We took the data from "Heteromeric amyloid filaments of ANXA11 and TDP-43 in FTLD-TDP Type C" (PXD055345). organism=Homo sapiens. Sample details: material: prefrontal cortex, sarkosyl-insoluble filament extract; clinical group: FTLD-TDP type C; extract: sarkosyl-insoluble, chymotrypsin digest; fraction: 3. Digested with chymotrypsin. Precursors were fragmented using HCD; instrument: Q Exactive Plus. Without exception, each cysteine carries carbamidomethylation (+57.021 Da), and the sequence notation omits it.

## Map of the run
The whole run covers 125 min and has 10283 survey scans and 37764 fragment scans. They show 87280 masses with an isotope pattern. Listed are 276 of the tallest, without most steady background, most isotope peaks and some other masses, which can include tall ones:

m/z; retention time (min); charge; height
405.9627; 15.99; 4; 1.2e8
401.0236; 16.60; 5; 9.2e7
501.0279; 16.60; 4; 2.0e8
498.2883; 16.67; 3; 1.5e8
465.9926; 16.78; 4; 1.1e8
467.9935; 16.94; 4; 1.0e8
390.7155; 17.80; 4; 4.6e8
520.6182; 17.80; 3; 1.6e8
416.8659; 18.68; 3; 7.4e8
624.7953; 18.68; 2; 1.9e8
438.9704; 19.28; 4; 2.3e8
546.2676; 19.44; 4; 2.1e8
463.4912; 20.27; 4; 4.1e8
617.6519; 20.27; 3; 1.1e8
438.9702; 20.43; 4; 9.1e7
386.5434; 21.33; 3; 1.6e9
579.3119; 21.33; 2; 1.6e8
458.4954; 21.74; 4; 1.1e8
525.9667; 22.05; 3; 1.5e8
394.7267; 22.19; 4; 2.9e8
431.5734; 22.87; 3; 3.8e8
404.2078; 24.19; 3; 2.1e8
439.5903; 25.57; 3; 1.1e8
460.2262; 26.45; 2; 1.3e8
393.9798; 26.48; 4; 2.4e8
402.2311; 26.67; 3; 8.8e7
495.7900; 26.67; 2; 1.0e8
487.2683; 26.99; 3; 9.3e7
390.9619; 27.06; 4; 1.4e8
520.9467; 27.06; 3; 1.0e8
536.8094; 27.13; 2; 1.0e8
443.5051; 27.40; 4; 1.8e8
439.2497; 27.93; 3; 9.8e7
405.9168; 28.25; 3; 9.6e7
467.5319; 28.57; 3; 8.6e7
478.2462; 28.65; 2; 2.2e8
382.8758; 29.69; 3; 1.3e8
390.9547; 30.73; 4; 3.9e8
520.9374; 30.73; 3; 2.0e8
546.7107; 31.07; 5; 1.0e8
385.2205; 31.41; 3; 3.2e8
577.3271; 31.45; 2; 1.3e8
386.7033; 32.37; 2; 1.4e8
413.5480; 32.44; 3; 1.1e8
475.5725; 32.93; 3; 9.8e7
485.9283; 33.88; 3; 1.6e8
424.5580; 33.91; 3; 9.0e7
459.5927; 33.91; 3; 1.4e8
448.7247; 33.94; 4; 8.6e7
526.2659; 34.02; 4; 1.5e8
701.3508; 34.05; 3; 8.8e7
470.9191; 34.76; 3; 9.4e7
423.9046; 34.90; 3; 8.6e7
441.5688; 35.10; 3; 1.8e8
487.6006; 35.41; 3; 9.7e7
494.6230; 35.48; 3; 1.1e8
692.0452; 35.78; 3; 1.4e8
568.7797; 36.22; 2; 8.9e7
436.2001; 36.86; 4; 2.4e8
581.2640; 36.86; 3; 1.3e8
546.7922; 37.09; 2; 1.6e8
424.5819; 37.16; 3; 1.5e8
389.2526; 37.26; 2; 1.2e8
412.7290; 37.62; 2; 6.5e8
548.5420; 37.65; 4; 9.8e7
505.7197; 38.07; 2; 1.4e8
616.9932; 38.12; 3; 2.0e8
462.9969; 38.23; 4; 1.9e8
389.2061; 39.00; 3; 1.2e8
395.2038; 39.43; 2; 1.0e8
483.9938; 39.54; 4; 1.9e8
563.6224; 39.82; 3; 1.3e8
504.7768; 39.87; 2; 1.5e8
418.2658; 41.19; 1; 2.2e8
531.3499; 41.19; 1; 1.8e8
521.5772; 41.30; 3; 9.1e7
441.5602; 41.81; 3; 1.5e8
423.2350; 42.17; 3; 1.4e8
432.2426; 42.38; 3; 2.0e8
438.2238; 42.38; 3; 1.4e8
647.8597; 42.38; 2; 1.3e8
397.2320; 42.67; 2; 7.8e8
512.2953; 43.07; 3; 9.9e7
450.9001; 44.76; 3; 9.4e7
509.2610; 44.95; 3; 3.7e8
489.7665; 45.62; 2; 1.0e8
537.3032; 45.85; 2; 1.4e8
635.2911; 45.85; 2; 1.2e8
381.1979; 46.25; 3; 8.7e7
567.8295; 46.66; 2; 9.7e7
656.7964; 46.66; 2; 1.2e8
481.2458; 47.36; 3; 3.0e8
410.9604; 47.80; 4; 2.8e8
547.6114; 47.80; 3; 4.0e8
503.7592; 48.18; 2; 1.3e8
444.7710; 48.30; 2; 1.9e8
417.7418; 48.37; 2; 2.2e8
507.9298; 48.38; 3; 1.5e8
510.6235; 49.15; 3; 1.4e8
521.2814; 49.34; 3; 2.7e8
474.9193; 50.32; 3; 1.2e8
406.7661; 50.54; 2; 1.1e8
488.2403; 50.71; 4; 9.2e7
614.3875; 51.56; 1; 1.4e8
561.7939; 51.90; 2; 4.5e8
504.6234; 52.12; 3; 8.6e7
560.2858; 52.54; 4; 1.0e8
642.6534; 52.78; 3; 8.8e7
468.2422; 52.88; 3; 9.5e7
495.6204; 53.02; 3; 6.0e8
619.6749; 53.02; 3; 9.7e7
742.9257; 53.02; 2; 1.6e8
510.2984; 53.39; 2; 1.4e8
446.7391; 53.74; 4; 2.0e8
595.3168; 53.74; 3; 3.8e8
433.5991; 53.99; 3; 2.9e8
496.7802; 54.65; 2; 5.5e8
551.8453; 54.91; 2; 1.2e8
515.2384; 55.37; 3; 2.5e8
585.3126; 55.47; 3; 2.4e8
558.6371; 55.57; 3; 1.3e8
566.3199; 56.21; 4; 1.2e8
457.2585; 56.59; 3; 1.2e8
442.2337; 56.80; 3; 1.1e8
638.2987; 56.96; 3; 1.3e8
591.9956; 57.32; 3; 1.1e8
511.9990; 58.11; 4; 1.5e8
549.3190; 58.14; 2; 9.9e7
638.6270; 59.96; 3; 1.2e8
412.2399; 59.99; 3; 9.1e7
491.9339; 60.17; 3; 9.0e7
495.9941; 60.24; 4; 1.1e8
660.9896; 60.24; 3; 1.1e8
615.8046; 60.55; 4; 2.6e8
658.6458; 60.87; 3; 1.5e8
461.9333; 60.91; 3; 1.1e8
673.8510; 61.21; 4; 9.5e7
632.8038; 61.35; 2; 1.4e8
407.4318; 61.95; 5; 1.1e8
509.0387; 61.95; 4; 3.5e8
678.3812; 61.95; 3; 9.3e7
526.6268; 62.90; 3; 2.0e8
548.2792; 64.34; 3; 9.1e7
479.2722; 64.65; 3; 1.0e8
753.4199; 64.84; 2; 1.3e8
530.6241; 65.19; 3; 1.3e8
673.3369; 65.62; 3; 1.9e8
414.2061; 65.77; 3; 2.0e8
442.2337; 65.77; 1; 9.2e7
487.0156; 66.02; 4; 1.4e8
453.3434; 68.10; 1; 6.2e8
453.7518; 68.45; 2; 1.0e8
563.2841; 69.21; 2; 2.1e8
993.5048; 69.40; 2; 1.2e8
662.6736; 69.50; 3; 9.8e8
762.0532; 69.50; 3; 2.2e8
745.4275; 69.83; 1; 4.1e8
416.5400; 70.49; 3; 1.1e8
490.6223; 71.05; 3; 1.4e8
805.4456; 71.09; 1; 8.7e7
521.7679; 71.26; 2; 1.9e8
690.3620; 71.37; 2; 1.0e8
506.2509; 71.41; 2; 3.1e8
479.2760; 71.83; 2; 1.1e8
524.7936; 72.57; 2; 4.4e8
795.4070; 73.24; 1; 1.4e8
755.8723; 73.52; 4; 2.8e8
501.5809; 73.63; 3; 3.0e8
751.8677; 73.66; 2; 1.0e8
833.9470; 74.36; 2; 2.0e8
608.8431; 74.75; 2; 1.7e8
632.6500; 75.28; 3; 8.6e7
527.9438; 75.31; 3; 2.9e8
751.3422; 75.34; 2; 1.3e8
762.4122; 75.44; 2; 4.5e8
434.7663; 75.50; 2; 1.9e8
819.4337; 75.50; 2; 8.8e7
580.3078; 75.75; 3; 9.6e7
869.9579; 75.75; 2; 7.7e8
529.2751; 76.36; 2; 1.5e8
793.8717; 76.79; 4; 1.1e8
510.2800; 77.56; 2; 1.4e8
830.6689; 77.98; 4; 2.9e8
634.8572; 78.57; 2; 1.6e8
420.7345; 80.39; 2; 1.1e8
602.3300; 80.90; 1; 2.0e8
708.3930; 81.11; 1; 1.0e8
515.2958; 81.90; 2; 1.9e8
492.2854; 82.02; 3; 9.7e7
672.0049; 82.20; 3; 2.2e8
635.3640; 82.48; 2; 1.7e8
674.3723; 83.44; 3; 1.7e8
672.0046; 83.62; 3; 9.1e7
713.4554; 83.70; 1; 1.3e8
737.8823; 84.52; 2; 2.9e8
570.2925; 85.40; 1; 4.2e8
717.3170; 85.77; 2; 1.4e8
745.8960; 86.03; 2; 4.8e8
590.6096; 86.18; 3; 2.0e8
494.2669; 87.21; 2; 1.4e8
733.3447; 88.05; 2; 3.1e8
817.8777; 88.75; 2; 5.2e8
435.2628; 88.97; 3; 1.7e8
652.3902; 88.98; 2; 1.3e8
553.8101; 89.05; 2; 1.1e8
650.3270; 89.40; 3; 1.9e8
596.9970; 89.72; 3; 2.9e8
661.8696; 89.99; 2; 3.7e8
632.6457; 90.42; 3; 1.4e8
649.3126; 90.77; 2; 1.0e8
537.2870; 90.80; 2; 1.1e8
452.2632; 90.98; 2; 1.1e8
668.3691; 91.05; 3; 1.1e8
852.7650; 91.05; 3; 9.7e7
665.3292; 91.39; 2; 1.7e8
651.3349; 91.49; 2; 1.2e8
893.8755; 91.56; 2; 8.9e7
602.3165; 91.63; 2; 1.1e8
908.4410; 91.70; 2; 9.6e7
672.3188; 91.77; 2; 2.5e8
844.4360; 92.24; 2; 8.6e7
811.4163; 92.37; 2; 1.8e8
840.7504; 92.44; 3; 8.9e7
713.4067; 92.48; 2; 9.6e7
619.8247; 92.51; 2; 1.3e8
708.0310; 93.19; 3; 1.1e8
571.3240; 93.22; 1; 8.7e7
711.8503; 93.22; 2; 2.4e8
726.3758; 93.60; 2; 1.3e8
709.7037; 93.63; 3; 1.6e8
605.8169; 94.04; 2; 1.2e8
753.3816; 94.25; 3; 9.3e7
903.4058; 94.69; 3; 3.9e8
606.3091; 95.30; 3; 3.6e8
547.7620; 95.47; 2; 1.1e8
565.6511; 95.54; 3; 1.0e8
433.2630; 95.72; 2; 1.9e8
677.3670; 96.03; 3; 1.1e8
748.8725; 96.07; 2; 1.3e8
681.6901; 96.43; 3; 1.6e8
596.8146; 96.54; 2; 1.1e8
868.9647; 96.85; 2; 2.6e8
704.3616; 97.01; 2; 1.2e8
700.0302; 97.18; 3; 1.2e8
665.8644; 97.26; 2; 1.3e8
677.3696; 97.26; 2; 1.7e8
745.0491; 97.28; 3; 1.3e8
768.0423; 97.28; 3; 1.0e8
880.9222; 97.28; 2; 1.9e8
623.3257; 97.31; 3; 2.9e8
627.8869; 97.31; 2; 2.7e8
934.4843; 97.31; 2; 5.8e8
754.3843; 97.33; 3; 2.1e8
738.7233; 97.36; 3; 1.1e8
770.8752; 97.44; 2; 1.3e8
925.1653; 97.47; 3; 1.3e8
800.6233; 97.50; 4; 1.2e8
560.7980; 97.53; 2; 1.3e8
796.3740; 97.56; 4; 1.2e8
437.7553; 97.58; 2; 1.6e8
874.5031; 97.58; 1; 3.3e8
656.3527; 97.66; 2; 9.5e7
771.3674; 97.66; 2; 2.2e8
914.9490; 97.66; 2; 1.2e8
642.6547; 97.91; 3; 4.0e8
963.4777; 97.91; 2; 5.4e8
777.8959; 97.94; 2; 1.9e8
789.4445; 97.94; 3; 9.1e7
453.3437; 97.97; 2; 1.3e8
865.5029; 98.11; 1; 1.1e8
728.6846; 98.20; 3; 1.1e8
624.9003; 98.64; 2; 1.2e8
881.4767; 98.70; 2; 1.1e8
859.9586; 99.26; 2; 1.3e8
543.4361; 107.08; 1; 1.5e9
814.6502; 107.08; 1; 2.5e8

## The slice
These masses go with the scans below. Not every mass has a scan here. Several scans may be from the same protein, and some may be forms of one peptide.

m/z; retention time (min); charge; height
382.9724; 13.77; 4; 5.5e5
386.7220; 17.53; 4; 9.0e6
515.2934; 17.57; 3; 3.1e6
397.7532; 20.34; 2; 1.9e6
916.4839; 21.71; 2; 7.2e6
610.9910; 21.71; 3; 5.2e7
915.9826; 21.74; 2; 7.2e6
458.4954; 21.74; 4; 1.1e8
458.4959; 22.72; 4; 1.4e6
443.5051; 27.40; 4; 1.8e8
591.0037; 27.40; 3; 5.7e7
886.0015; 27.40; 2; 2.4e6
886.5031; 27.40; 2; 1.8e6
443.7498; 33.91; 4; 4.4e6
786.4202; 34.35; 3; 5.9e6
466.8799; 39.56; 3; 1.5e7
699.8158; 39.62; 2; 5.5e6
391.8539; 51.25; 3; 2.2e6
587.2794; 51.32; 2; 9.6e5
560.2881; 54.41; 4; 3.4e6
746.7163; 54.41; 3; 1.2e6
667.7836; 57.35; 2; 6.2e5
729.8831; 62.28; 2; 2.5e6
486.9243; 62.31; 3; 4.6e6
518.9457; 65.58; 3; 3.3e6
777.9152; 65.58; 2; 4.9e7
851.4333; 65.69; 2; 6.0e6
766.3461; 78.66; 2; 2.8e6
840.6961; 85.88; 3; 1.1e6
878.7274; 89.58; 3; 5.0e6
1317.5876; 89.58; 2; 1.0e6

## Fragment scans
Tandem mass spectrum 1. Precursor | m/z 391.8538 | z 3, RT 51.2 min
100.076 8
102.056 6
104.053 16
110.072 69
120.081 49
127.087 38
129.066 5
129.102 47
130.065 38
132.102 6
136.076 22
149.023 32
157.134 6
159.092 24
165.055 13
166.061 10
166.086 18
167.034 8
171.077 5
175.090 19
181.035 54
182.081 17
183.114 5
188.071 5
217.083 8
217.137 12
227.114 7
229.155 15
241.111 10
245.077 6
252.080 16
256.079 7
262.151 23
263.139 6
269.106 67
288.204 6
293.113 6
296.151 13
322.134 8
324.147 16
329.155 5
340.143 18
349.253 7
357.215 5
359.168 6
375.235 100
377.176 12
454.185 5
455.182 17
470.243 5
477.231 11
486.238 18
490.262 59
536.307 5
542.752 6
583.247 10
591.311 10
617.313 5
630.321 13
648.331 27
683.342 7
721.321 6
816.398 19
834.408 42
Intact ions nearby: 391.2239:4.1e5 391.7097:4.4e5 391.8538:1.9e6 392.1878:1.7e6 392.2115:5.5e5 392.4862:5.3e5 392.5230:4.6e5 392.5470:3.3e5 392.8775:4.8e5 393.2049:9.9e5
Plausible peptides:
* AMHWGTDSRL [0.99]
Protein: Guanine nucleotide-binding protein G(I)/G(S)/G(T) subunit beta-1 (GNB1, P62873) (or a close relative)
Peak identities: 132.102 is y_1, 288.204 is y_2, 375.235 is y_3, 490.262 is y_4, 591.311 is y_5, 648.331 is y_6, 834.408 is y_7, 486.238 is y_8++, 340.143 is b_3, 583.247 is b_5, 630.321 is y_6-H2O, 816.398 is y_7-H2O, 477.231 is y_8-H2O++, 542.752 is y_9-H2O++, 322.134 is b_3-H2O, 175.090 is a_2, 217.083 is internal TD, 241.111 is internal MH-CO, 269.106 is internal MH, 296.151 is internal HW-CO, 324.147 is internal HW, 359.168 is internal DSR, 104.053 is immonium M, 110.072 is immonium H, 159.092 is immonium W

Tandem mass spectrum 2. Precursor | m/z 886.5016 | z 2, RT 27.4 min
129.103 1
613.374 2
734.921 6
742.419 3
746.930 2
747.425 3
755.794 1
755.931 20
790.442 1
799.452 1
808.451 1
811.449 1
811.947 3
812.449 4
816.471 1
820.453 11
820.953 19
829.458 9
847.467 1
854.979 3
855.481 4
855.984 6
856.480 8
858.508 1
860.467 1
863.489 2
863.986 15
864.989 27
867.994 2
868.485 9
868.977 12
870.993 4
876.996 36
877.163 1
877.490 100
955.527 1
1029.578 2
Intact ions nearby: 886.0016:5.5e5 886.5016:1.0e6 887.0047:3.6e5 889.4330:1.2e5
Plausible peptides:
* NLKTREGNVRVSREL with an M+1 precursor [0.90]
Protein: Guanine nucleotide-binding protein G(I)/G(S)/G(T) subunit beta-1 (GNB1, P62873) (or a close relative)
Peak identities: 858.508 is y_7, 1029.578 is y_9, 613.374 is b_5, 742.419 is b_6, 755.931 is b_13++, 820.453 is b_14++, 955.527 is y_8-NH3, 746.930 is b_13-H2O++, 747.425 is b_13-NH3++, 811.449 is b_14-H2O++, 811.947 is b_14-NH3++, 876.996 is precursor-H2O++, 877.490 is precursor-NH3++, 812.449 is b_14-NH3++ M+1, 820.953 is b_14++ M+1

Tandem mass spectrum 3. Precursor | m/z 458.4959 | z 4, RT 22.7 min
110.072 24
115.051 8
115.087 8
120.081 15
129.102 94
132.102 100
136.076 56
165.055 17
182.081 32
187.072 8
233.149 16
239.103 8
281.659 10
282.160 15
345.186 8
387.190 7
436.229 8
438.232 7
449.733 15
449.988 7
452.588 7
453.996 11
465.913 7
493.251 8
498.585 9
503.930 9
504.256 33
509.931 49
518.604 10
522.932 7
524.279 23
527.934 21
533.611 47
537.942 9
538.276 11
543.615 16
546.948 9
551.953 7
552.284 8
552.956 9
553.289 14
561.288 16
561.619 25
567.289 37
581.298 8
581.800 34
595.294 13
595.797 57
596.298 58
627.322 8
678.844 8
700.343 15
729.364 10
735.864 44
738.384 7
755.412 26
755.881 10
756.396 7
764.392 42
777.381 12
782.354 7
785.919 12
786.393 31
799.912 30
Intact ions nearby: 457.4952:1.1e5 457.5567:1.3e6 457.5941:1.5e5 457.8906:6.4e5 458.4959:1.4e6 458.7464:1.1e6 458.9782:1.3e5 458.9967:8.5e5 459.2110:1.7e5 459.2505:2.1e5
Plausible peptides:
* KNQIRDARKACADATL [0.90]
Protein: Guanine nucleotide-binding protein G(I)/G(S)/G(T) subunit beta-1 (GNB1, P62873)
Peak identities: 132.102 is y_1, 233.149 is y_2, 596.298 is y_11++, 755.412 is b_6, 764.392 is b_13++, 509.931 is b_13+++, 799.912 is b_14++, 533.611 is b_14+++, 567.289 is b_15+++, 738.384 is b_6-NH3, 755.881 is b_13-NH3++, 453.996 is precursor-H2O++++

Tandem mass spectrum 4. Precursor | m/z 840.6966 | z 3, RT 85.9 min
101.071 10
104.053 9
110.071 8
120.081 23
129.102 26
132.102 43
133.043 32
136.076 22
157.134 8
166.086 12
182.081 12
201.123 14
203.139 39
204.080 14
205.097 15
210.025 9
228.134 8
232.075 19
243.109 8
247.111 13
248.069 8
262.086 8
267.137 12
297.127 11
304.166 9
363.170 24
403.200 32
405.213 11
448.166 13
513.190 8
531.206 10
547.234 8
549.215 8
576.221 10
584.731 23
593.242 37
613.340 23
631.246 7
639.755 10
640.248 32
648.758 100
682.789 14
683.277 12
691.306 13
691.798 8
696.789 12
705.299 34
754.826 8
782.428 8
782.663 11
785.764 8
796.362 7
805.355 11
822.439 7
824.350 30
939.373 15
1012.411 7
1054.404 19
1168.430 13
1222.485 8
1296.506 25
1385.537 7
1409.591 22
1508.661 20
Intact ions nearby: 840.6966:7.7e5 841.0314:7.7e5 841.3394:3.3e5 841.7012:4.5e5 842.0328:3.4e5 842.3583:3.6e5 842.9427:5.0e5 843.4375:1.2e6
Plausible peptides:
* SCCRFLDDNQIVTSSGDTTCAL [0.99]
Protein: Guanine nucleotide-binding protein G(I)/G(S)/G(T) subunit beta-1 (GNB1, P62873)
Peak identities: 132.102 is y_1, 203.139 is y_2, 363.170 is y_3, 1012.411 is y_10, 248.069 is b_2, 824.350 is b_6, 939.373 is b_7, 1054.404 is b_8, 584.731 is b_9++, 1296.506 is b_10, 648.758 is b_10++, 1409.591 is b_11, 705.299 is b_11++, 1508.661 is b_12, 754.826 is b_12++, 805.355 is b_13++, 576.221 is b_9-NH3++, 639.755 is b_10-H2O++, 640.248 is b_10-NH3++, 696.789 is b_11-NH3++, 796.362 is b_13-H2O++, 201.123 is internal VT, 204.080 is internal CA-CO, 232.075 is internal CA, 243.109 is internal NQ, 262.086 is internal TC, 101.071 is immonium Q, 120.081 is immonium F, 133.043 is immonium C(cam)

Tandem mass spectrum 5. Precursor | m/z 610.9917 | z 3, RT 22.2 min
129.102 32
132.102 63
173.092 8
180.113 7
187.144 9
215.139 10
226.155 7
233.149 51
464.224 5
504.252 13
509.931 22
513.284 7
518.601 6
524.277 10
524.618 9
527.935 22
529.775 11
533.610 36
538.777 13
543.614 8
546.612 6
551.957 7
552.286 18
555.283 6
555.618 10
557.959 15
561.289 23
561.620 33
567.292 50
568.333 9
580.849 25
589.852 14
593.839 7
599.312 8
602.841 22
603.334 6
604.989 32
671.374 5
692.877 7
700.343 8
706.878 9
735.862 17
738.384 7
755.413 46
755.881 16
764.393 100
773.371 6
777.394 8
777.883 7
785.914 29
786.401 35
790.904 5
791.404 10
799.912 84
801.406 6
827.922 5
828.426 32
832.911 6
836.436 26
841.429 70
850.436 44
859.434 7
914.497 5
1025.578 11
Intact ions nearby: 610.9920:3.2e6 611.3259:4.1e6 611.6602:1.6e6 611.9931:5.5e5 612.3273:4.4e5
Same neutral mass as scan 3, at another charge. The peaks in common include that scan's b_6, b_13++, b_14++, y_1 and y_2.
Plausible peptides:
* KNQIRDARKACADATL [0.90]
Protein: Guanine nucleotide-binding protein G(I)/G(S)/G(T) subunit beta-1 (GNB1, P62873)
Peak identities: 132.102 is y_1, 233.149 is y_2, 538.777 is y_10++, 755.413 is b_6, 706.878 is b_12++, 764.393 is b_13++, 799.912 is b_14++, 850.436 is b_15++, 215.139 is y_2-H2O, 529.775 is y_10-H2O++, 785.914 is y_14-H2O++, 786.401 is y_14-NH3++, 738.384 is b_6-NH3, 755.881 is b_13-NH3++, 790.904 is b_14-H2O++, 791.404 is b_14-NH3++, 841.429 is b_15-H2O++, 604.989 is precursor-H2O+++, 173.092 is internal AT

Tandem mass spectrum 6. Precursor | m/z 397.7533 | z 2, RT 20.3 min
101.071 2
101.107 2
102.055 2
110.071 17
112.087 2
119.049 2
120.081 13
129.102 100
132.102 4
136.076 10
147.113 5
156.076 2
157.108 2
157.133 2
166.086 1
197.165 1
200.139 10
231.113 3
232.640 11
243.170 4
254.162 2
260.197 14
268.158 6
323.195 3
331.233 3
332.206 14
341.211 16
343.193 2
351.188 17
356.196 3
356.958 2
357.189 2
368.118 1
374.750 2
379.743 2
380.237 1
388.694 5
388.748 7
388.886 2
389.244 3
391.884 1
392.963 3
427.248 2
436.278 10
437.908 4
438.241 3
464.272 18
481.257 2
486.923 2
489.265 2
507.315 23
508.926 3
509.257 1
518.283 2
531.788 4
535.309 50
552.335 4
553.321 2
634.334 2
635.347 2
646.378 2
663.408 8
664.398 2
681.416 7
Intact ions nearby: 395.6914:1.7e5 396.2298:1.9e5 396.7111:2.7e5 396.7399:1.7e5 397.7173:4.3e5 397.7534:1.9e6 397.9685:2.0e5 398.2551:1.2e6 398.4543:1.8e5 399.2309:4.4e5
Plausible peptides:
* RGHLAKI [0.95]
Protein: Guanine nucleotide-binding protein G(I)/G(S)/G(T) subunit beta-1 (GNB1, P62873) (or a close relative)
Peak identities: 132.102 is y_1, 260.197 is y_2, 331.233 is y_3, 351.188 is b_3, 464.272 is b_4, 232.640 is b_4++, 535.309 is b_5, 268.158 is b_5++, 663.408 is b_6, 332.206 is b_6++, 243.170 is y_2-NH3, 518.283 is b_5-NH3, 646.378 is b_6-NH3, 323.195 is a_3, 436.278 is a_4, 507.315 is a_5, 388.748 is precursor-H2O++, 389.244 is precursor-NH3++, 101.107 is immonium K, 110.071 is immonium H, 112.087 is immonium R-NH3

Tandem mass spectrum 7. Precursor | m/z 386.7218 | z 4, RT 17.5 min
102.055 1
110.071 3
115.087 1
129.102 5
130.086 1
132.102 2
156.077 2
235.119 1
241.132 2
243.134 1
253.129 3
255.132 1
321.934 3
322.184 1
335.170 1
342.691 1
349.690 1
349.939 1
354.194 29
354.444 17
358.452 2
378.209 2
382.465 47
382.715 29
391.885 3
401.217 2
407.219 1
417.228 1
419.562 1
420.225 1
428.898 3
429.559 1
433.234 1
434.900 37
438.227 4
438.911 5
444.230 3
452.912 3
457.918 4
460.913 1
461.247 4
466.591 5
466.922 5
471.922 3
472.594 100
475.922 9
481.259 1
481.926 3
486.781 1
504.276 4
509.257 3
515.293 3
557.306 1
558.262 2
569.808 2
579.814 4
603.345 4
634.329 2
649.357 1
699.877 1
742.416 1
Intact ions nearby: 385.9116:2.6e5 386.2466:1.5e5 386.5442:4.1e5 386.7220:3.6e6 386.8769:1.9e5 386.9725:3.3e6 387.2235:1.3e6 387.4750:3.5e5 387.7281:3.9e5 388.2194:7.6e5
Plausible peptides:
* KTREGNVRVSREL [0.99]
Protein: Guanine nucleotide-binding protein G(I)/G(S)/G(T) subunit beta-1 (GNB1, P62873) (or a close relative)
Peak identities: 132.102 is y_1, 504.276 is y_4, 603.345 is y_5, 486.781 is y_8++, 579.814 is y_10++, 438.911 is y_11+++, 472.594 is y_12+++, 515.293 is b_4, 243.134 is y_2-H2O, 742.416 is y_6-NH3, 649.357 is y_11-NH3++, 699.877 is y_12-NH3++, 335.170 is b_6-NH3++, 382.465 is precursor-NH3++++, 102.055 is immonium E, 382.715 is precursor-NH3++++ M+1

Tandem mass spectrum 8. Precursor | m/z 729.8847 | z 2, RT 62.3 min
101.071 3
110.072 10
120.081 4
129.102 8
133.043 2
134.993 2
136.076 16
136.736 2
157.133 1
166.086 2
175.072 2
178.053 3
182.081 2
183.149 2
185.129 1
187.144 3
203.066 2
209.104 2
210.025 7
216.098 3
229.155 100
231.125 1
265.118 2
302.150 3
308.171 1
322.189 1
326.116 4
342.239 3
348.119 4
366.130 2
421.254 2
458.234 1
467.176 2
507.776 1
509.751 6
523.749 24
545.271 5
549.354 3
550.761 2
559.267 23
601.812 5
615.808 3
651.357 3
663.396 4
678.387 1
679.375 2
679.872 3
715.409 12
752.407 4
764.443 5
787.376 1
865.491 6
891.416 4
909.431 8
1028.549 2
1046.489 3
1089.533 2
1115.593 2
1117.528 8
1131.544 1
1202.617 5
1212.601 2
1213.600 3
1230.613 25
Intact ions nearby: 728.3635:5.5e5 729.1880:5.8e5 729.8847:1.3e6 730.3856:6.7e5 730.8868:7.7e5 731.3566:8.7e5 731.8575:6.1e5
Plausible peptides:
* DSYTTNKVHAIPL [0.98]
Protein: Guanine nucleotide-binding protein G(I)/G(S)/G(T) subunit beta-1 (GNB1, P62873) (or a close relative)
Peak identities: 229.155 is y_2, 342.239 is y_3, 203.066 is b_2, 366.130 is b_3, 467.176 is b_4, 909.431 is b_8, 1046.489 is b_9, 523.749 is b_9++, 1117.528 is b_10, 559.267 is b_10++, 1230.613 is b_11, 615.808 is b_11++, 348.119 is b_3-H2O, 891.416 is b_8-H2O, 1212.601 is b_11-H2O, 175.072 is a_2, 1089.533 is a_10, 1202.617 is a_11, 157.133 is internal AI-CO, 185.129 is internal AI, 209.104 is internal HA, 216.098 is internal TN, 265.118 is internal YT, 308.171 is internal VHA, 322.189 is internal HAI, 421.254 is internal VHAI, 110.072 is immonium H, 136.076 is immonium Y, 1213.600 is b_11-H2O M+1

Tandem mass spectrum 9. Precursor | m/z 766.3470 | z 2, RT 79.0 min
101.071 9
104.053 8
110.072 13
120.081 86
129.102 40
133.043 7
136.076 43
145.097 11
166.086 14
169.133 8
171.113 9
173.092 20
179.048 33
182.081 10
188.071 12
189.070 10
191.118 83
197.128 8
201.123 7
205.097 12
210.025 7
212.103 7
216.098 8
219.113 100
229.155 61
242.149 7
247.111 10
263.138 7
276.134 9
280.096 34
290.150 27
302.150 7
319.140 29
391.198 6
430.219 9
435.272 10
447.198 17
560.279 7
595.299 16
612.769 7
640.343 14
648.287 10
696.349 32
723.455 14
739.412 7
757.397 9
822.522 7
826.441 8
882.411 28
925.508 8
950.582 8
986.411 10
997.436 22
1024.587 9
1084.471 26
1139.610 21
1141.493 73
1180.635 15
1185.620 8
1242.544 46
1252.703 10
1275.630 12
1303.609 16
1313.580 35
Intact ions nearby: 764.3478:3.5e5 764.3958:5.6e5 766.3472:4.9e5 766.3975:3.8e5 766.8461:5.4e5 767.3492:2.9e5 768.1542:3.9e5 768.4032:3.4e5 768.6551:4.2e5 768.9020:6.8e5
Plausible peptides:
* AFATGSDDATCRLF [0.99]
Protein: Guanine nucleotide-binding protein G(I)/G(S)/G(T) subunit beta-1 (GNB1, P62873) (or a close relative)
Peak identities: 166.086 is y_1, 435.272 is y_3, 595.299 is y_4, 696.349 is y_5, 882.411 is y_7, 997.436 is y_8, 1084.471 is y_9, 1141.493 is y_10, 1242.544 is y_11, 1313.580 is y_12, 219.113 is b_2, 290.150 is b_3, 391.198 is b_4, 612.769 is y_11-H2O++, 648.287 is y_12-H2O++, 191.118 is a_2, 145.097 is internal AT-CO, 173.092 is internal AT, 430.219 is internal CRL, 120.081 is immonium F, 133.043 is immonium C(cam)

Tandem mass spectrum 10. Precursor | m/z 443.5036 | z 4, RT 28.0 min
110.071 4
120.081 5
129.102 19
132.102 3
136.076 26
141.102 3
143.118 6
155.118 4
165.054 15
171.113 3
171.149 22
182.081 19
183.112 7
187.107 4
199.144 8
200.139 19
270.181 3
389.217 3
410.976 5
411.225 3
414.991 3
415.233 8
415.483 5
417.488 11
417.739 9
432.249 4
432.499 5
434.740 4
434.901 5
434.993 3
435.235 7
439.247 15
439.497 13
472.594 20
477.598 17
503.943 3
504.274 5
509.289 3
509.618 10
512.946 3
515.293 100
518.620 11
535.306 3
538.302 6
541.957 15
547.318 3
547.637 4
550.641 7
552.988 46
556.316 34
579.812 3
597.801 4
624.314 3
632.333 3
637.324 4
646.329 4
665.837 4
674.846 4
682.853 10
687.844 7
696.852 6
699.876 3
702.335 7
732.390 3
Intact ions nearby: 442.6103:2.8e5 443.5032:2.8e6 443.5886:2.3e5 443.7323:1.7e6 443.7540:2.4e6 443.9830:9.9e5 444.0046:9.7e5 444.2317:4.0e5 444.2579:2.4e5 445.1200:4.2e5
Against scan 7, this peptide measures about 227.13 Da heavier. Shared peaks include that scan's y_1, y_4, y_10++ and y_12+++.
Plausible peptides:
* NLKTREGNVRVSREL [0.85]
* none of these [0.15]
Protein: Guanine nucleotide-binding protein G(I)/G(S)/G(T) subunit beta-1 (GNB1, P62873) (or a close relative)
Peak identities: 132.102 is y_1, 504.274 is y_4, 515.293 is y_9++, 579.812 is y_10++, 472.594 is y_12+++, 552.988 is y_14+++, 414.991 is y_14++++, 699.876 is y_12-NH3++, 200.139 is a_2, 439.247 is precursor-NH3++++, 439.497 is precursor-NH3++++ M+1

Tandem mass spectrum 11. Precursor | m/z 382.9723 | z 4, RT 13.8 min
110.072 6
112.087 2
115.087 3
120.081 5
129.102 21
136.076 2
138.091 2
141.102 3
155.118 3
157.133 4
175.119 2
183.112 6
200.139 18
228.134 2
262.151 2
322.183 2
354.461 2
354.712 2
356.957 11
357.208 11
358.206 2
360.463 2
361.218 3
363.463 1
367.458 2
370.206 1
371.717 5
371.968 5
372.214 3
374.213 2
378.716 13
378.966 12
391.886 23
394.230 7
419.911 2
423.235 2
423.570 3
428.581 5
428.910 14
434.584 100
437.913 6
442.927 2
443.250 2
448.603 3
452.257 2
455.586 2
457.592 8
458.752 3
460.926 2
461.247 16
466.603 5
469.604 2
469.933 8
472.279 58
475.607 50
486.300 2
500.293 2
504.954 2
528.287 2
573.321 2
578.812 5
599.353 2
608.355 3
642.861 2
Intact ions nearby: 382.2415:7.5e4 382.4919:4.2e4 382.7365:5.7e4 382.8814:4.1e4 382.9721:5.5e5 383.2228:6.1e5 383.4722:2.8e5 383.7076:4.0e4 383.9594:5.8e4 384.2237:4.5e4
Relative to scan 10, this peptide measures about 242.13 Da lighter. Shifted by that mass, divided by the ion's charge: scan 10's y_4 to 262.151 (y_2 here), y_9++ to 394.230 (y_7++ here), y_10++ to 458.752 (y_8++ here), y_12+++ to 391.886 (y_10+++ here), y_14+++ to 472.279 (y_12+++ here).
Plausible peptides:
* NLKTREGNVRVSR [0.99]
Protein: Guanine nucleotide-binding protein G(I)/G(S)/G(T) subunit beta-1 (GNB1, P62873) (or a close relative)
Peak identities: 175.119 is y_1, 262.151 is y_2, 361.218 is y_3, 394.230 is y_7++, 458.752 is y_8++, 358.206 is y_9+++, 391.886 is y_10+++, 434.584 is y_11+++, 472.279 is y_12+++, 354.461 is y_12++++, 228.134 is b_2, 371.717 is b_6++, 452.257 is b_12+++, 500.293 is y_4-NH3, 357.208 is y_6-NH3++, 528.287 is y_9-NH3++, 578.812 is y_10-NH3++, 642.861 is y_11-NH3++, 200.139 is a_2, 378.716 is precursor-NH3++++, 112.087 is immonium R-NH3, 354.712 is y_12++++ M+1, 378.966 is precursor-NH3++++ M+1

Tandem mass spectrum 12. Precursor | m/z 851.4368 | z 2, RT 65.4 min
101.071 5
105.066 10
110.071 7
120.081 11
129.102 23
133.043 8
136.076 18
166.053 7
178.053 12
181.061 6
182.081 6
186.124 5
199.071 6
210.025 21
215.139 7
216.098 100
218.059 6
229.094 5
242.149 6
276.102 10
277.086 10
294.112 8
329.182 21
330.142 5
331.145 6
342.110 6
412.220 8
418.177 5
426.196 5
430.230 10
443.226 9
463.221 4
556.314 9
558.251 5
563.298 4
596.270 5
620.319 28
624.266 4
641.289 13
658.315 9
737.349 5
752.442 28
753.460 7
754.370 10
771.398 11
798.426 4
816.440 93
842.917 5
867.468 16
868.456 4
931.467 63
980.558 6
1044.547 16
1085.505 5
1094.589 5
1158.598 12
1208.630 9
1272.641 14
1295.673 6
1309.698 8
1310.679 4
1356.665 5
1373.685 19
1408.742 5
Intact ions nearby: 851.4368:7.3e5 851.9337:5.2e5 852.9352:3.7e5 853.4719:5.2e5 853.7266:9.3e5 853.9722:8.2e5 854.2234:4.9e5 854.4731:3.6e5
Plausible peptides:
* SQITNNIDPVGRIQM(ox) [0.99]
Protein: Guanine nucleotide-binding protein G(I)/G(S)/G(T) subunit beta-1 (GNB1, P62873)
Peak identities: 166.053 is y_1, 294.112 is y_2, 563.298 is y_4, 620.319 is y_5, 816.440 is y_7, 931.467 is y_8, 1044.547 is y_9, 1158.598 is y_10, 1272.641 is y_11, 1373.685 is y_12, 216.098 is b_2, 329.182 is b_3, 430.230 is b_4, 658.315 is b_6, 771.398 is b_7, 1295.673 is b_12, 276.102 is y_2-H2O, 277.086 is y_2-NH3, 752.442 is y_7-CH4SO, 867.468 is y_8-CH4SO, 980.558 is y_9-CH4SO, 1094.589 is y_10-CH4SO, 1356.665 is y_12-NH3, 199.071 is b_2-NH3, 412.220 is b_4-H2O, 641.289 is b_6-NH3, 754.370 is b_7-NH3, 842.917 is precursor-NH3++, 215.139 is internal IT, 229.094 is internal NN, 242.149 is internal QI, 330.142 is internal TNN, 443.226 is internal ITNN, 101.071 is immonium Q

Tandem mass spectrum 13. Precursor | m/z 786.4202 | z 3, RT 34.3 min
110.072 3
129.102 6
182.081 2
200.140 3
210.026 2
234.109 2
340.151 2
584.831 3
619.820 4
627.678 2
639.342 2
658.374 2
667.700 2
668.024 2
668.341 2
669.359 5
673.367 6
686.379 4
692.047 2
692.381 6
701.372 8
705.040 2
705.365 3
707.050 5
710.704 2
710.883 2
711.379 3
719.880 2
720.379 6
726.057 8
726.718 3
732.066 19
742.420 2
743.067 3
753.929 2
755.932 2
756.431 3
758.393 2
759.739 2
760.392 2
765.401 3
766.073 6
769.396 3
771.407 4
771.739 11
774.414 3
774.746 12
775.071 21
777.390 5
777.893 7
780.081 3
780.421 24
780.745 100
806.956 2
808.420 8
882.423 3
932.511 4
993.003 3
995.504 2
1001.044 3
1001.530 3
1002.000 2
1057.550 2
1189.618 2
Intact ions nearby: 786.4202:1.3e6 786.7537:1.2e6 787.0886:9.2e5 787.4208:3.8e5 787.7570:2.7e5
Plausible peptides:
* NLKTREGNVRVSRELAGHTGY [0.90]
Protein: Guanine nucleotide-binding protein G(I)/G(S)/G(T) subunit beta-1 (GNB1, P62873)
Peak identities: 182.081 is y_1, 340.151 is y_3, 808.420 is y_15++, 742.420 is b_6, 584.831 is b_10++, 755.932 is b_13++, 993.003 is y_18-NH3++, 932.511 is b_17-NH3++, 1001.044 is b_18-NH3++, 200.140 is a_2, 780.421 is precursor-H2O+++, 780.745 is precursor-NH3+++, 110.072 is immonium H, 756.431 is b_13++ M+1

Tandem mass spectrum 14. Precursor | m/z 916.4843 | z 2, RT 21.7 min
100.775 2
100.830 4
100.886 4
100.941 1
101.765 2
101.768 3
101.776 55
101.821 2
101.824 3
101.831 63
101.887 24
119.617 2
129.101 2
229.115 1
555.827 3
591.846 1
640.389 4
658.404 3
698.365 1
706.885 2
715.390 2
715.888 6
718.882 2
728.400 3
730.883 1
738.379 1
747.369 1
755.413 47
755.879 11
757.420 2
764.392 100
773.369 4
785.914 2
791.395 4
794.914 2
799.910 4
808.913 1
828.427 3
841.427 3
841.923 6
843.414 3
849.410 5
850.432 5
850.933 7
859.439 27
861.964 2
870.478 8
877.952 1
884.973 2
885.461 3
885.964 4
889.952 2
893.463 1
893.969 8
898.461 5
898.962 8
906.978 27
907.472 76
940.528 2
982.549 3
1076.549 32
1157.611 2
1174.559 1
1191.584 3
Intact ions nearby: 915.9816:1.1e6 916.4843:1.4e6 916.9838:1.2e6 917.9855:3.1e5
Plausible peptides:
* KNQIRDARKACADATL with an M+1 precursor [0.99]
Protein: Guanine nucleotide-binding protein G(I)/G(S)/G(T) subunit beta-1 (GNB1, P62873)
Peak identities: 849.410 is y_8, 1076.549 is y_10, 1191.584 is y_11, 730.883 is y_13++, 794.914 is y_14++, 640.389 is b_5, 755.413 is b_6, 982.549 is b_8, 555.827 is b_9++, 706.885 is b_12++, 764.392 is b_13++, 799.910 is b_14++, 850.432 is b_15++, 1174.559 is y_11-NH3, 785.914 is y_14-H2O++, 843.414 is y_15-NH3++, 738.379 is b_6-NH3, 698.365 is b_12-NH3++, 755.879 is b_13-NH3++, 791.395 is b_14-NH3++, 841.427 is b_15-H2O++, 841.923 is b_15-NH3++, 906.978 is precursor-H2O++, 907.472 is precursor-NH3++, 850.933 is b_15++ M+1

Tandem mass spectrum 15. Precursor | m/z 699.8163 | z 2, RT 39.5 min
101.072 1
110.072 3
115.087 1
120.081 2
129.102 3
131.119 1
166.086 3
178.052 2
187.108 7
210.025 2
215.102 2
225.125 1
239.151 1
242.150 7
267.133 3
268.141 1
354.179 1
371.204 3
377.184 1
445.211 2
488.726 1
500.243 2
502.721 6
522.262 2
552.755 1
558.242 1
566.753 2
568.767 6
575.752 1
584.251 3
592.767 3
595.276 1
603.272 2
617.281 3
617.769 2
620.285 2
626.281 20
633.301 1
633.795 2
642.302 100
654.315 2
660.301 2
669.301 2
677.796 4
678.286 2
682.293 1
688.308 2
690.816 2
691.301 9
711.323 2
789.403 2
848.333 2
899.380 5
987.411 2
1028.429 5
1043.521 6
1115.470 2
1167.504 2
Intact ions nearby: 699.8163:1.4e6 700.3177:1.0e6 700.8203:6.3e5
Plausible peptides:
* DVREGMCRQTF [0.99]
Protein: Guanine nucleotide-binding protein G(I)/G(S)/G(T) subunit beta-1 (GNB1, P62873)
Peak identities: 166.086 is y_1, 267.133 is y_2, 711.323 is y_5, 899.380 is y_7, 1028.429 is y_8, 592.767 is y_9++, 642.302 is y_10++, 215.102 is b_2, 371.204 is b_3, 500.243 is b_4, 688.308 is b_6, 848.333 is b_7, 502.721 is b_8++, 566.753 is b_9++, 617.281 is b_10++, 377.184 is y_3-H2O, 1167.504 is y_9-NH3, 584.251 is y_9-NH3++, 633.301 is y_10-H2O++, 633.795 is y_10-NH3++, 354.179 is b_3-NH3, 987.411 is b_8-NH3, 1115.470 is b_9-NH3, 558.242 is b_9-NH3++, 187.108 is a_2, 690.816 is precursor-H2O++, 691.301 is precursor-NH3++, 101.072 is immonium Q, 120.081 is immonium F

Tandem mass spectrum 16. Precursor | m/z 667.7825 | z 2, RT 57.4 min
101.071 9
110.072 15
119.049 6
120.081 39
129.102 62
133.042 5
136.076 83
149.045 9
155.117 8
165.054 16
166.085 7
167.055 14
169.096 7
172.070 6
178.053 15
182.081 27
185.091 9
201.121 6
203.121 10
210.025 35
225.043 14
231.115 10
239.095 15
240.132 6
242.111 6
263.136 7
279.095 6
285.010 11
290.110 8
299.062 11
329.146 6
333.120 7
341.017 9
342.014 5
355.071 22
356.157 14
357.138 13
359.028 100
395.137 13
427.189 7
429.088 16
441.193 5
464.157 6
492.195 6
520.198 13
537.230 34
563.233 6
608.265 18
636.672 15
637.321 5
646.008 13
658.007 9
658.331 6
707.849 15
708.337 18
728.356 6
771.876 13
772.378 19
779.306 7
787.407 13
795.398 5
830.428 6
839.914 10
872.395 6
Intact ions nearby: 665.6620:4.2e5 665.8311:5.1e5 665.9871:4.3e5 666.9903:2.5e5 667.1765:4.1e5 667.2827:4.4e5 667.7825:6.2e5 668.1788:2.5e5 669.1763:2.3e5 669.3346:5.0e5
Plausible peptides:
* VMTCAYAPSGNY with an M+1 precursor [0.99]
Protein: Guanine nucleotide-binding protein G(I)/G(S)/G(T) subunit beta-1 (GNB1, P62873) (or a close relative)
Peak identities: 182.081 is y_1, 537.230 is y_5, 608.265 is y_6, 231.115 is b_2, 492.195 is b_4, 563.233 is b_5, 279.095 is y_2-NH3, 520.198 is y_5-NH3, 203.121 is a_2, 242.111 is internal PSG, 333.120 is internal TCA, 356.157 is internal PSGN, 395.137 is internal CAY, 133.042 is immonium C(cam), 136.076 is immonium Y

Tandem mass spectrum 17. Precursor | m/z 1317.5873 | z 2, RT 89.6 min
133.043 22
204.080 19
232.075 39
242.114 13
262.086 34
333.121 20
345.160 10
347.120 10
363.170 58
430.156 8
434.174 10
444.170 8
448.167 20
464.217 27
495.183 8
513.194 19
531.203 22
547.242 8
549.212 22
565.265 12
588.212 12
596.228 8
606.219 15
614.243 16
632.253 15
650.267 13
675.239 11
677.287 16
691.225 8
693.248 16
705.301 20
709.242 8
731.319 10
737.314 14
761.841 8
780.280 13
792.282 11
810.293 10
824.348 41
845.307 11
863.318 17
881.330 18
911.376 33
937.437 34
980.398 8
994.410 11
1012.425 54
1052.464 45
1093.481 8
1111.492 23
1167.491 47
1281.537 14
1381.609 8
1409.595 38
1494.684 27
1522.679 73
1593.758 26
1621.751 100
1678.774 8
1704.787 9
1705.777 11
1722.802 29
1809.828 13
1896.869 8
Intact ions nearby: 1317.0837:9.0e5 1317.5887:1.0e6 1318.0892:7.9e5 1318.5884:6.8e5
Plausible peptides:
* LSCCRFLDDNQIVTSSGDTTCAL with an M+1 precursor [0.99]
Protein: Guanine nucleotide-binding protein G(I)/G(S)/G(T) subunit beta-1 (GNB1, P62873)
Peak identities: 363.170 is y_3, 464.217 is y_4, 565.265 is y_5, 737.314 is y_7, 911.376 is y_9, 1012.425 is y_10, 1111.492 is y_11, 677.287 is b_5, 824.348 is b_6, 937.437 is b_7, 1052.464 is b_8, 1167.491 is b_9, 1281.537 is b_10, 1409.595 is b_11, 705.301 is b_11++, 1522.679 is b_12, 761.841 is b_12++, 1621.751 is b_13, 1722.802 is b_14, 1809.828 is b_15, 1896.869 is b_16, 345.160 is y_3-H2O, 994.410 is y_10-H2O, 1093.481 is y_11-H2O, 1704.787 is b_14-H2O, 1705.777 is b_14-NH3, 1381.609 is a_11, 1494.684 is a_12, 1593.758 is a_13, 204.080 is internal CA-CO, 232.075 is internal CA, 262.086 is internal TC, 333.121 is internal TCA, 347.120 is internal SSGD, 434.174 is internal TTCA, 133.043 is immonium C(cam)

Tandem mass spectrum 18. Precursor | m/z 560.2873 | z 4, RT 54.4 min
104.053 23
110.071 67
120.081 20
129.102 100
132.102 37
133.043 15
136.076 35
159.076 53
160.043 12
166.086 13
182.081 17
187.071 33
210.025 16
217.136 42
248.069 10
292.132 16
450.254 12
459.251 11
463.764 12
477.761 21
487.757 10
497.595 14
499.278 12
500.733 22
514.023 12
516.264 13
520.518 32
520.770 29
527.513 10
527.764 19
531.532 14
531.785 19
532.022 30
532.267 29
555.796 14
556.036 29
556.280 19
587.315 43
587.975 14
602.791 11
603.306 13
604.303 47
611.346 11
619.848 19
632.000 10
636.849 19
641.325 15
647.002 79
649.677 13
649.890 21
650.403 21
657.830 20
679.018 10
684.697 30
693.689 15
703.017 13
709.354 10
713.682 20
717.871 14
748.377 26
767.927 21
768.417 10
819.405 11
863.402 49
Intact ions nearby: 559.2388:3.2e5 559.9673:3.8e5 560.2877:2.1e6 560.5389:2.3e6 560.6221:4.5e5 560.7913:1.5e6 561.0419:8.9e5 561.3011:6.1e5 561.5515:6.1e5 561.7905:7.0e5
Plausible peptides:
* DALKADRAGVLAGHDNRVSCL [0.90]
Protein: Guanine nucleotide-binding protein G(I)/G(S)/G(T) subunit beta-1 (GNB1, P62873)
Peak identities: 132.102 is y_1, 292.132 is y_2, 748.377 is y_6, 863.402 is y_7, 500.733 is y_8++, 604.303 is y_17+++, 647.002 is y_18+++, 684.697 is y_19+++, 531.532 is y_20++++, 187.071 is b_2, 619.848 is b_13++, 459.251 is b_14+++, 497.595 is b_15+++, 649.677 is b_19+++, 703.017 is b_20+++, 159.076 is a_2, 556.036 is precursor-NH3++++, 110.071 is immonium H, 133.043 is immonium C(cam), 531.785 is y_20++++ M+1

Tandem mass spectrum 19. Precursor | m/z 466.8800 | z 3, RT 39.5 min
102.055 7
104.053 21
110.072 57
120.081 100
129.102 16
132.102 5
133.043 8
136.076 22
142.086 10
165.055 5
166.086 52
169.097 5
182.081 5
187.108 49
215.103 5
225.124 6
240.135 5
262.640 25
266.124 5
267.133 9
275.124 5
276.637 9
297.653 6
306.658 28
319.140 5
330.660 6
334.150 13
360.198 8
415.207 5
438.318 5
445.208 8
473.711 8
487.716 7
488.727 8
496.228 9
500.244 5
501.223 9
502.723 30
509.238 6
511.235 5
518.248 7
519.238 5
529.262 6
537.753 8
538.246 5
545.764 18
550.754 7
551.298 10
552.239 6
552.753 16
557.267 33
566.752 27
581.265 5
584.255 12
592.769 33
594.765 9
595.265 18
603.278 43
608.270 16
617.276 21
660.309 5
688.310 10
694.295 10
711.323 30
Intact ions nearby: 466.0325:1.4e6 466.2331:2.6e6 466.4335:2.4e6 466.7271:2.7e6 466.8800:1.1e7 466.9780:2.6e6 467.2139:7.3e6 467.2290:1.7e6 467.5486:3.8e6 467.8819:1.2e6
Same neutral mass as scan 15, in a different charge state and at about the same time. Recurring here: that scan's b_6, b_8++, b_9++, b_10++, y_1, y_2, y_5 and y_9++.
Plausible peptides:
* DVREGMCRQTF [0.99]
Protein: Guanine nucleotide-binding protein G(I)/G(S)/G(T) subunit beta-1 (GNB1, P62873)
Peak identities: 166.086 is y_1, 267.133 is y_2, 551.298 is y_4, 711.323 is y_5, 592.769 is y_9++, 215.103 is b_2, 500.244 is b_4, 557.267 is b_5, 688.310 is b_6, 502.723 is b_8++, 566.752 is b_9++, 617.276 is b_10++, 694.295 is y_5-NH3, 584.255 is y_9-NH3++, 608.270 is b_10-H2O++, 187.108 is a_2, 660.309 is a_6, 102.055 is immonium E, 104.053 is immonium M, 120.081 is immonium F, 133.043 is immonium C(cam)

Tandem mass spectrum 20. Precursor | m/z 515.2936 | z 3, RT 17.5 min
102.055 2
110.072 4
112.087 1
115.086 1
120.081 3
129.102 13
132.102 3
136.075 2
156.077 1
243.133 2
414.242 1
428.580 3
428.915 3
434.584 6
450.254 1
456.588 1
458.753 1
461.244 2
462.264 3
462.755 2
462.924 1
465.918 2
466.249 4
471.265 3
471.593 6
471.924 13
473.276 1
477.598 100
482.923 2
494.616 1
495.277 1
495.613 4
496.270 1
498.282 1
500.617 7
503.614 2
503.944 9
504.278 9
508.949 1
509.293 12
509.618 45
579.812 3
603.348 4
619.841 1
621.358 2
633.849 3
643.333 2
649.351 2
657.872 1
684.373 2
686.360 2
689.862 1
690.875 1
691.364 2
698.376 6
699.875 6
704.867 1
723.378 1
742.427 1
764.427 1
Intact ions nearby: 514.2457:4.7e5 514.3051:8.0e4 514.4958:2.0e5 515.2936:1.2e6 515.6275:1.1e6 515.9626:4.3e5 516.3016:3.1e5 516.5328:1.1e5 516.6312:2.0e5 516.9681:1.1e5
The same neutral mass as scan 7, in a different charge state and at about the same time. The peaks in common include that scan's y_1, y_4, y_5 and y_10++.
Plausible peptides:
* KTREGNVRVSREL [0.99]
Protein: Guanine nucleotide-binding protein G(I)/G(S)/G(T) subunit beta-1 (GNB1, P62873) (or a close relative)
Peak identities: 132.102 is y_1, 504.278 is y_4, 603.348 is y_5, 579.812 is y_10++, 657.872 is y_11++, 686.360 is b_6, 471.265 is b_8++, 243.133 is y_2-H2O, 742.427 is y_6-NH3, 649.351 is y_11-NH3++, 699.875 is y_12-NH3++, 462.264 is b_8-H2O++, 462.755 is b_8-NH3++, 633.849 is b_11-NH3++, 698.376 is b_12-NH3++, 509.293 is precursor-H2O+++, 509.618 is precursor-NH3+++, 102.055 is immonium E, 112.087 is immonium R-NH3

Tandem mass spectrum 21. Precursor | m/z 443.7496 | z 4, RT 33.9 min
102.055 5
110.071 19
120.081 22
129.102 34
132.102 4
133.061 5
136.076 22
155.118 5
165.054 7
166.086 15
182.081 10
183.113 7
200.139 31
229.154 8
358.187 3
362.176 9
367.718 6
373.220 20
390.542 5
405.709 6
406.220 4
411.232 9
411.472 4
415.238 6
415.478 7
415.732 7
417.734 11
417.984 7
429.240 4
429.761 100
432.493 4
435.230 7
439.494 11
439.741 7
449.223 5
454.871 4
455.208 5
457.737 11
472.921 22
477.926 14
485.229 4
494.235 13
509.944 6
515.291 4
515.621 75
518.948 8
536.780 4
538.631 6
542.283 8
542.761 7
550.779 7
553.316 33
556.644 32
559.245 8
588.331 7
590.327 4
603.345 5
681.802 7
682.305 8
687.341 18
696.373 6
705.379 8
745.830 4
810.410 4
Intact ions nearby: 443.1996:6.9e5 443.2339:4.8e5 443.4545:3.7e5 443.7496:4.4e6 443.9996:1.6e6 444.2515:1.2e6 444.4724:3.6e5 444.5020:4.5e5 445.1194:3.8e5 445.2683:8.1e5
Relative to scan 10, this peptide measures about 0.98 Da heavier. Recurring here: that scan's y_1. Moved by the same mass, divided by the ion's charge: that scan's y_12+++ to 472.921, y_14+++ to 553.316, y_14++++ to 415.238.
Plausible peptides:
* NLKTREGN(deam)VRVSREL [0.55]
* N(deam)LKTREGNVRVSREL [0.35]
The peaks do not settle the modification site.
Protein: Guanine nucleotide-binding protein G(I)/G(S)/G(T) subunit beta-1 (GNB1, P62873) (or a close relative)
Peak identities (first sequence): 132.102 is y_1, 603.345 is y_5, 429.761 is y_7++, 472.921 is y_12+++, 515.621 is y_13+++, 553.316 is y_14+++, 415.238 is y_14++++, 457.737 is b_8++, 449.223 is b_8-NH3++, 200.139 is a_2, 439.494 is precursor-NH3++++, 515.291 is internal KTRE, 102.055 is immonium E, 439.741 is precursor-NH3++++ M+1

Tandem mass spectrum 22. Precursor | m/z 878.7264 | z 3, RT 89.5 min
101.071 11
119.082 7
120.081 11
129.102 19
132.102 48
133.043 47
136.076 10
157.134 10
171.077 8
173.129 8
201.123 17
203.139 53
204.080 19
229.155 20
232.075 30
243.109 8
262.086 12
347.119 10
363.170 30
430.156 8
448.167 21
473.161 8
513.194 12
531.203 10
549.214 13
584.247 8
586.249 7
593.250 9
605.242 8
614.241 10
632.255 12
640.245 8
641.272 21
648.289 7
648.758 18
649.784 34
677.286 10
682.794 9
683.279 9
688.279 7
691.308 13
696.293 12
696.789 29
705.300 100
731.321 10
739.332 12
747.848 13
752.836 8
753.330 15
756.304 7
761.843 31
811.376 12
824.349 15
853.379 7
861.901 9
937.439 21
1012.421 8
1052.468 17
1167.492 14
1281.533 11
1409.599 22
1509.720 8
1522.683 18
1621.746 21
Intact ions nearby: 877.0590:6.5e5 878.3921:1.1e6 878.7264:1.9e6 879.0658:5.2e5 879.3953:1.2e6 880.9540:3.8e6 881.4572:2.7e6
Plausible peptides:
* LSCCRFLDDNQIVTSSGDTTCAL with an M+1 precursor [0.99]
Protein: Guanine nucleotide-binding protein G(I)/G(S)/G(T) subunit beta-1 (GNB1, P62873)
Peak identities: 132.102 is y_1, 203.139 is y_2, 363.170 is y_3, 1012.421 is y_10, 201.123 is b_2, 677.286 is b_5, 824.349 is b_6, 937.439 is b_7, 1052.468 is b_8, 1167.492 is b_9, 584.247 is b_9++, 1281.533 is b_10, 641.272 is b_10++, 1409.599 is b_11, 705.300 is b_11++, 1522.683 is b_12, 761.843 is b_12++, 1621.746 is b_13, 811.376 is b_13++, 861.901 is b_14++, 696.293 is b_11-H2O++, 696.789 is b_11-NH3++, 752.836 is b_12-H2O++, 753.330 is b_12-NH3++, 173.129 is a_2, 204.080 is internal CA-CO, 232.075 is internal CA, 243.109 is internal NQ, 262.086 is internal TC, 347.119 is internal SSGD, 473.161 is internal DDNQ, 101.071 is immonium Q, 120.081 is immonium F, 133.043 is immonium C(cam)

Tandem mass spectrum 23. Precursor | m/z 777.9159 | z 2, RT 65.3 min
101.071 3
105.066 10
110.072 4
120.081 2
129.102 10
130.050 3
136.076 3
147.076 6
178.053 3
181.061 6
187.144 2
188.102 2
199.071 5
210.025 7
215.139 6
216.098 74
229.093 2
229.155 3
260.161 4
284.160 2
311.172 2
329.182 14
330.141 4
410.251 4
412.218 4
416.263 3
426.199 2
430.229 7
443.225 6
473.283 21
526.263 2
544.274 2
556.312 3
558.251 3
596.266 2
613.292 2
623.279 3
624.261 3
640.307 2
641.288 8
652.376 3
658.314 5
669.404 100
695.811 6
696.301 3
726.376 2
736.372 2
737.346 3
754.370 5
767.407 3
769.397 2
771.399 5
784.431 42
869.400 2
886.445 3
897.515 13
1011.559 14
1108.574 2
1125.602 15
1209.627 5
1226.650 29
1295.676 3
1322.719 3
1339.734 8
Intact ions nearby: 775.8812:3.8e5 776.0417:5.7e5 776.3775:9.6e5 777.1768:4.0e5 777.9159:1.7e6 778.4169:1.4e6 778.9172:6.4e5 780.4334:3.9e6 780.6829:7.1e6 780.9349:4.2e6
Compared with scan 12, this peptide measures about 147.04 Da lighter. Recurring here: that scan's b_2, b_3, b_4, b_6, b_7 and b_12. Moved by the same mass: scan 12's y_4 to 416.263 (y_3 here), y_5 to 473.283 (y_4 here), y_7 to 669.404 (y_6 here), y_8 to 784.431 (y_7 here), y_9 to 897.515 (y_8 here).
Plausible peptides:
* SQITNNIDPVGRIQ [0.99]
Protein: Guanine nucleotide-binding protein G(I)/G(S)/G(T) subunit beta-1 (GNB1, P62873)
Peak identities: 147.076 is y_1, 260.161 is y_2, 416.263 is y_3, 473.283 is y_4, 669.404 is y_6, 784.431 is y_7, 897.515 is y_8, 1011.559 is y_9, 1125.602 is y_10, 1226.650 is y_11, 1339.734 is y_12, 216.098 is b_2, 329.182 is b_3, 430.229 is b_4, 544.274 is b_5, 658.314 is b_6, 771.399 is b_7, 1295.676 is b_12, 130.050 is y_1-NH3, 652.376 is y_6-NH3, 767.407 is y_7-NH3, 1108.574 is y_10-NH3, 1209.627 is y_11-NH3, 199.071 is b_2-NH3, 311.172 is b_3-H2O, 412.218 is b_4-H2O, 526.263 is b_5-H2O, 640.307 is b_6-H2O, 641.288 is b_6-NH3, 754.370 is b_7-NH3, 869.400 is b_8-NH3, 188.102 is a_2, 769.397 is precursor-NH3++, 187.144 is internal IT-CO, 215.139 is internal IT, 229.093 is internal NN, 330.141 is internal TNN, 410.251 is internal PVGR, 443.225 is internal ITNN, 101.071 is immonium Q

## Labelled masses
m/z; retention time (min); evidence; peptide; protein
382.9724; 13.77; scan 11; NLKTREGNVRVSR; GNB1 (or a close relative)
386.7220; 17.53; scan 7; KTREGNVRVSREL; GNB1 (or a close relative)
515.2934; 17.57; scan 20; KTREGNVRVSREL; GNB1 (or a close relative)
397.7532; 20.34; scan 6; RGHLAKI; GNB1 (or a close relative)
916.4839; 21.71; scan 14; KNQIRDARKACADATL with an M+1 precursor; GNB1
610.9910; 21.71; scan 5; KNQIRDARKACADATL; GNB1
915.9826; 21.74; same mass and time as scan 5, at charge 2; KNQIRDARKACADATL; GNB1
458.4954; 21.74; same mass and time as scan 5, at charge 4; KNQIRDARKACADATL; GNB1
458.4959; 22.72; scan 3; KNQIRDARKACADATL; GNB1
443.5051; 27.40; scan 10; NLKTREGNVRVSREL; GNB1 (or a close relative)
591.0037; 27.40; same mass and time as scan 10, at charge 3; NLKTREGNVRVSREL; GNB1 (or a close relative)
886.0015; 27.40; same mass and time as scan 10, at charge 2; NLKTREGNVRVSREL; GNB1 (or a close relative)
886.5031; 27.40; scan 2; NLKTREGNVRVSREL with an M+1 precursor; GNB1 (or a close relative)
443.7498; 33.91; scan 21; NLKTREGN(deam)VRVSREL (site uncertain); GNB1 (or a close relative)
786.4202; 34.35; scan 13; NLKTREGNVRVSRELAGHTGY; GNB1
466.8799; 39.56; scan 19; DVREGMCRQTF; GNB1
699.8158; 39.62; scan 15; DVREGMCRQTF; GNB1
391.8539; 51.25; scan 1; AMHWGTDSRL; GNB1 (or a close relative)
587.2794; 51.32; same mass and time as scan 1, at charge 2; AMHWGTDSRL; GNB1 (or a close relative)
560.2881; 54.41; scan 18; DALKADRAGVLAGHDNRVSCL; GNB1
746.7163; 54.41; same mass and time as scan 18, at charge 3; DALKADRAGVLAGHDNRVSCL; GNB1
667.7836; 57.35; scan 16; VMTCAYAPSGNY with an M+1 precursor; GNB1 (or a close relative)
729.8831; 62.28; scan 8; DSYTTNKVHAIPL; GNB1 (or a close relative)
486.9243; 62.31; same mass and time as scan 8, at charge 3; DSYTTNKVHAIPL; GNB1 (or a close relative)
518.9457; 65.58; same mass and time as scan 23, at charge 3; SQITNNIDPVGRIQ; GNB1
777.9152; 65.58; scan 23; SQITNNIDPVGRIQ; GNB1
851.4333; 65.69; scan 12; SQITNNIDPVGRIQM(ox); GNB1
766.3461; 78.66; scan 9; AFATGSDDATCRLF; GNB1 (or a close relative)
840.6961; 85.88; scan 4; SCCRFLDDNQIVTSSGDTTCAL; GNB1
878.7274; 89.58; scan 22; LSCCRFLDDNQIVTSSGDTTCAL with an M+1 precursor; GNB1
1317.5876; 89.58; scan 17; LSCCRFLDDNQIVTSSGDTTCAL with an M+1 precursor; GNB1

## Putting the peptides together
- Scans 1, 2, 3, 4, 5, 6, 7, 8, 9, 10, 11, 12, 13, 14, 15, 16, 17, 18, 19, 20, 21, 22 and 23: 16 peptides of Guanine nucleotide-binding protein G(I)/G(S)/G(T) subunit beta-1 (GNB1, P62873). These scans cover residues 15-45, 52-58, 60-69, 83-95, 100-111, 125-168, 212-222, 240-253 and 298-318 of its 340 residues. 8 of the peptides could also come from a close relative.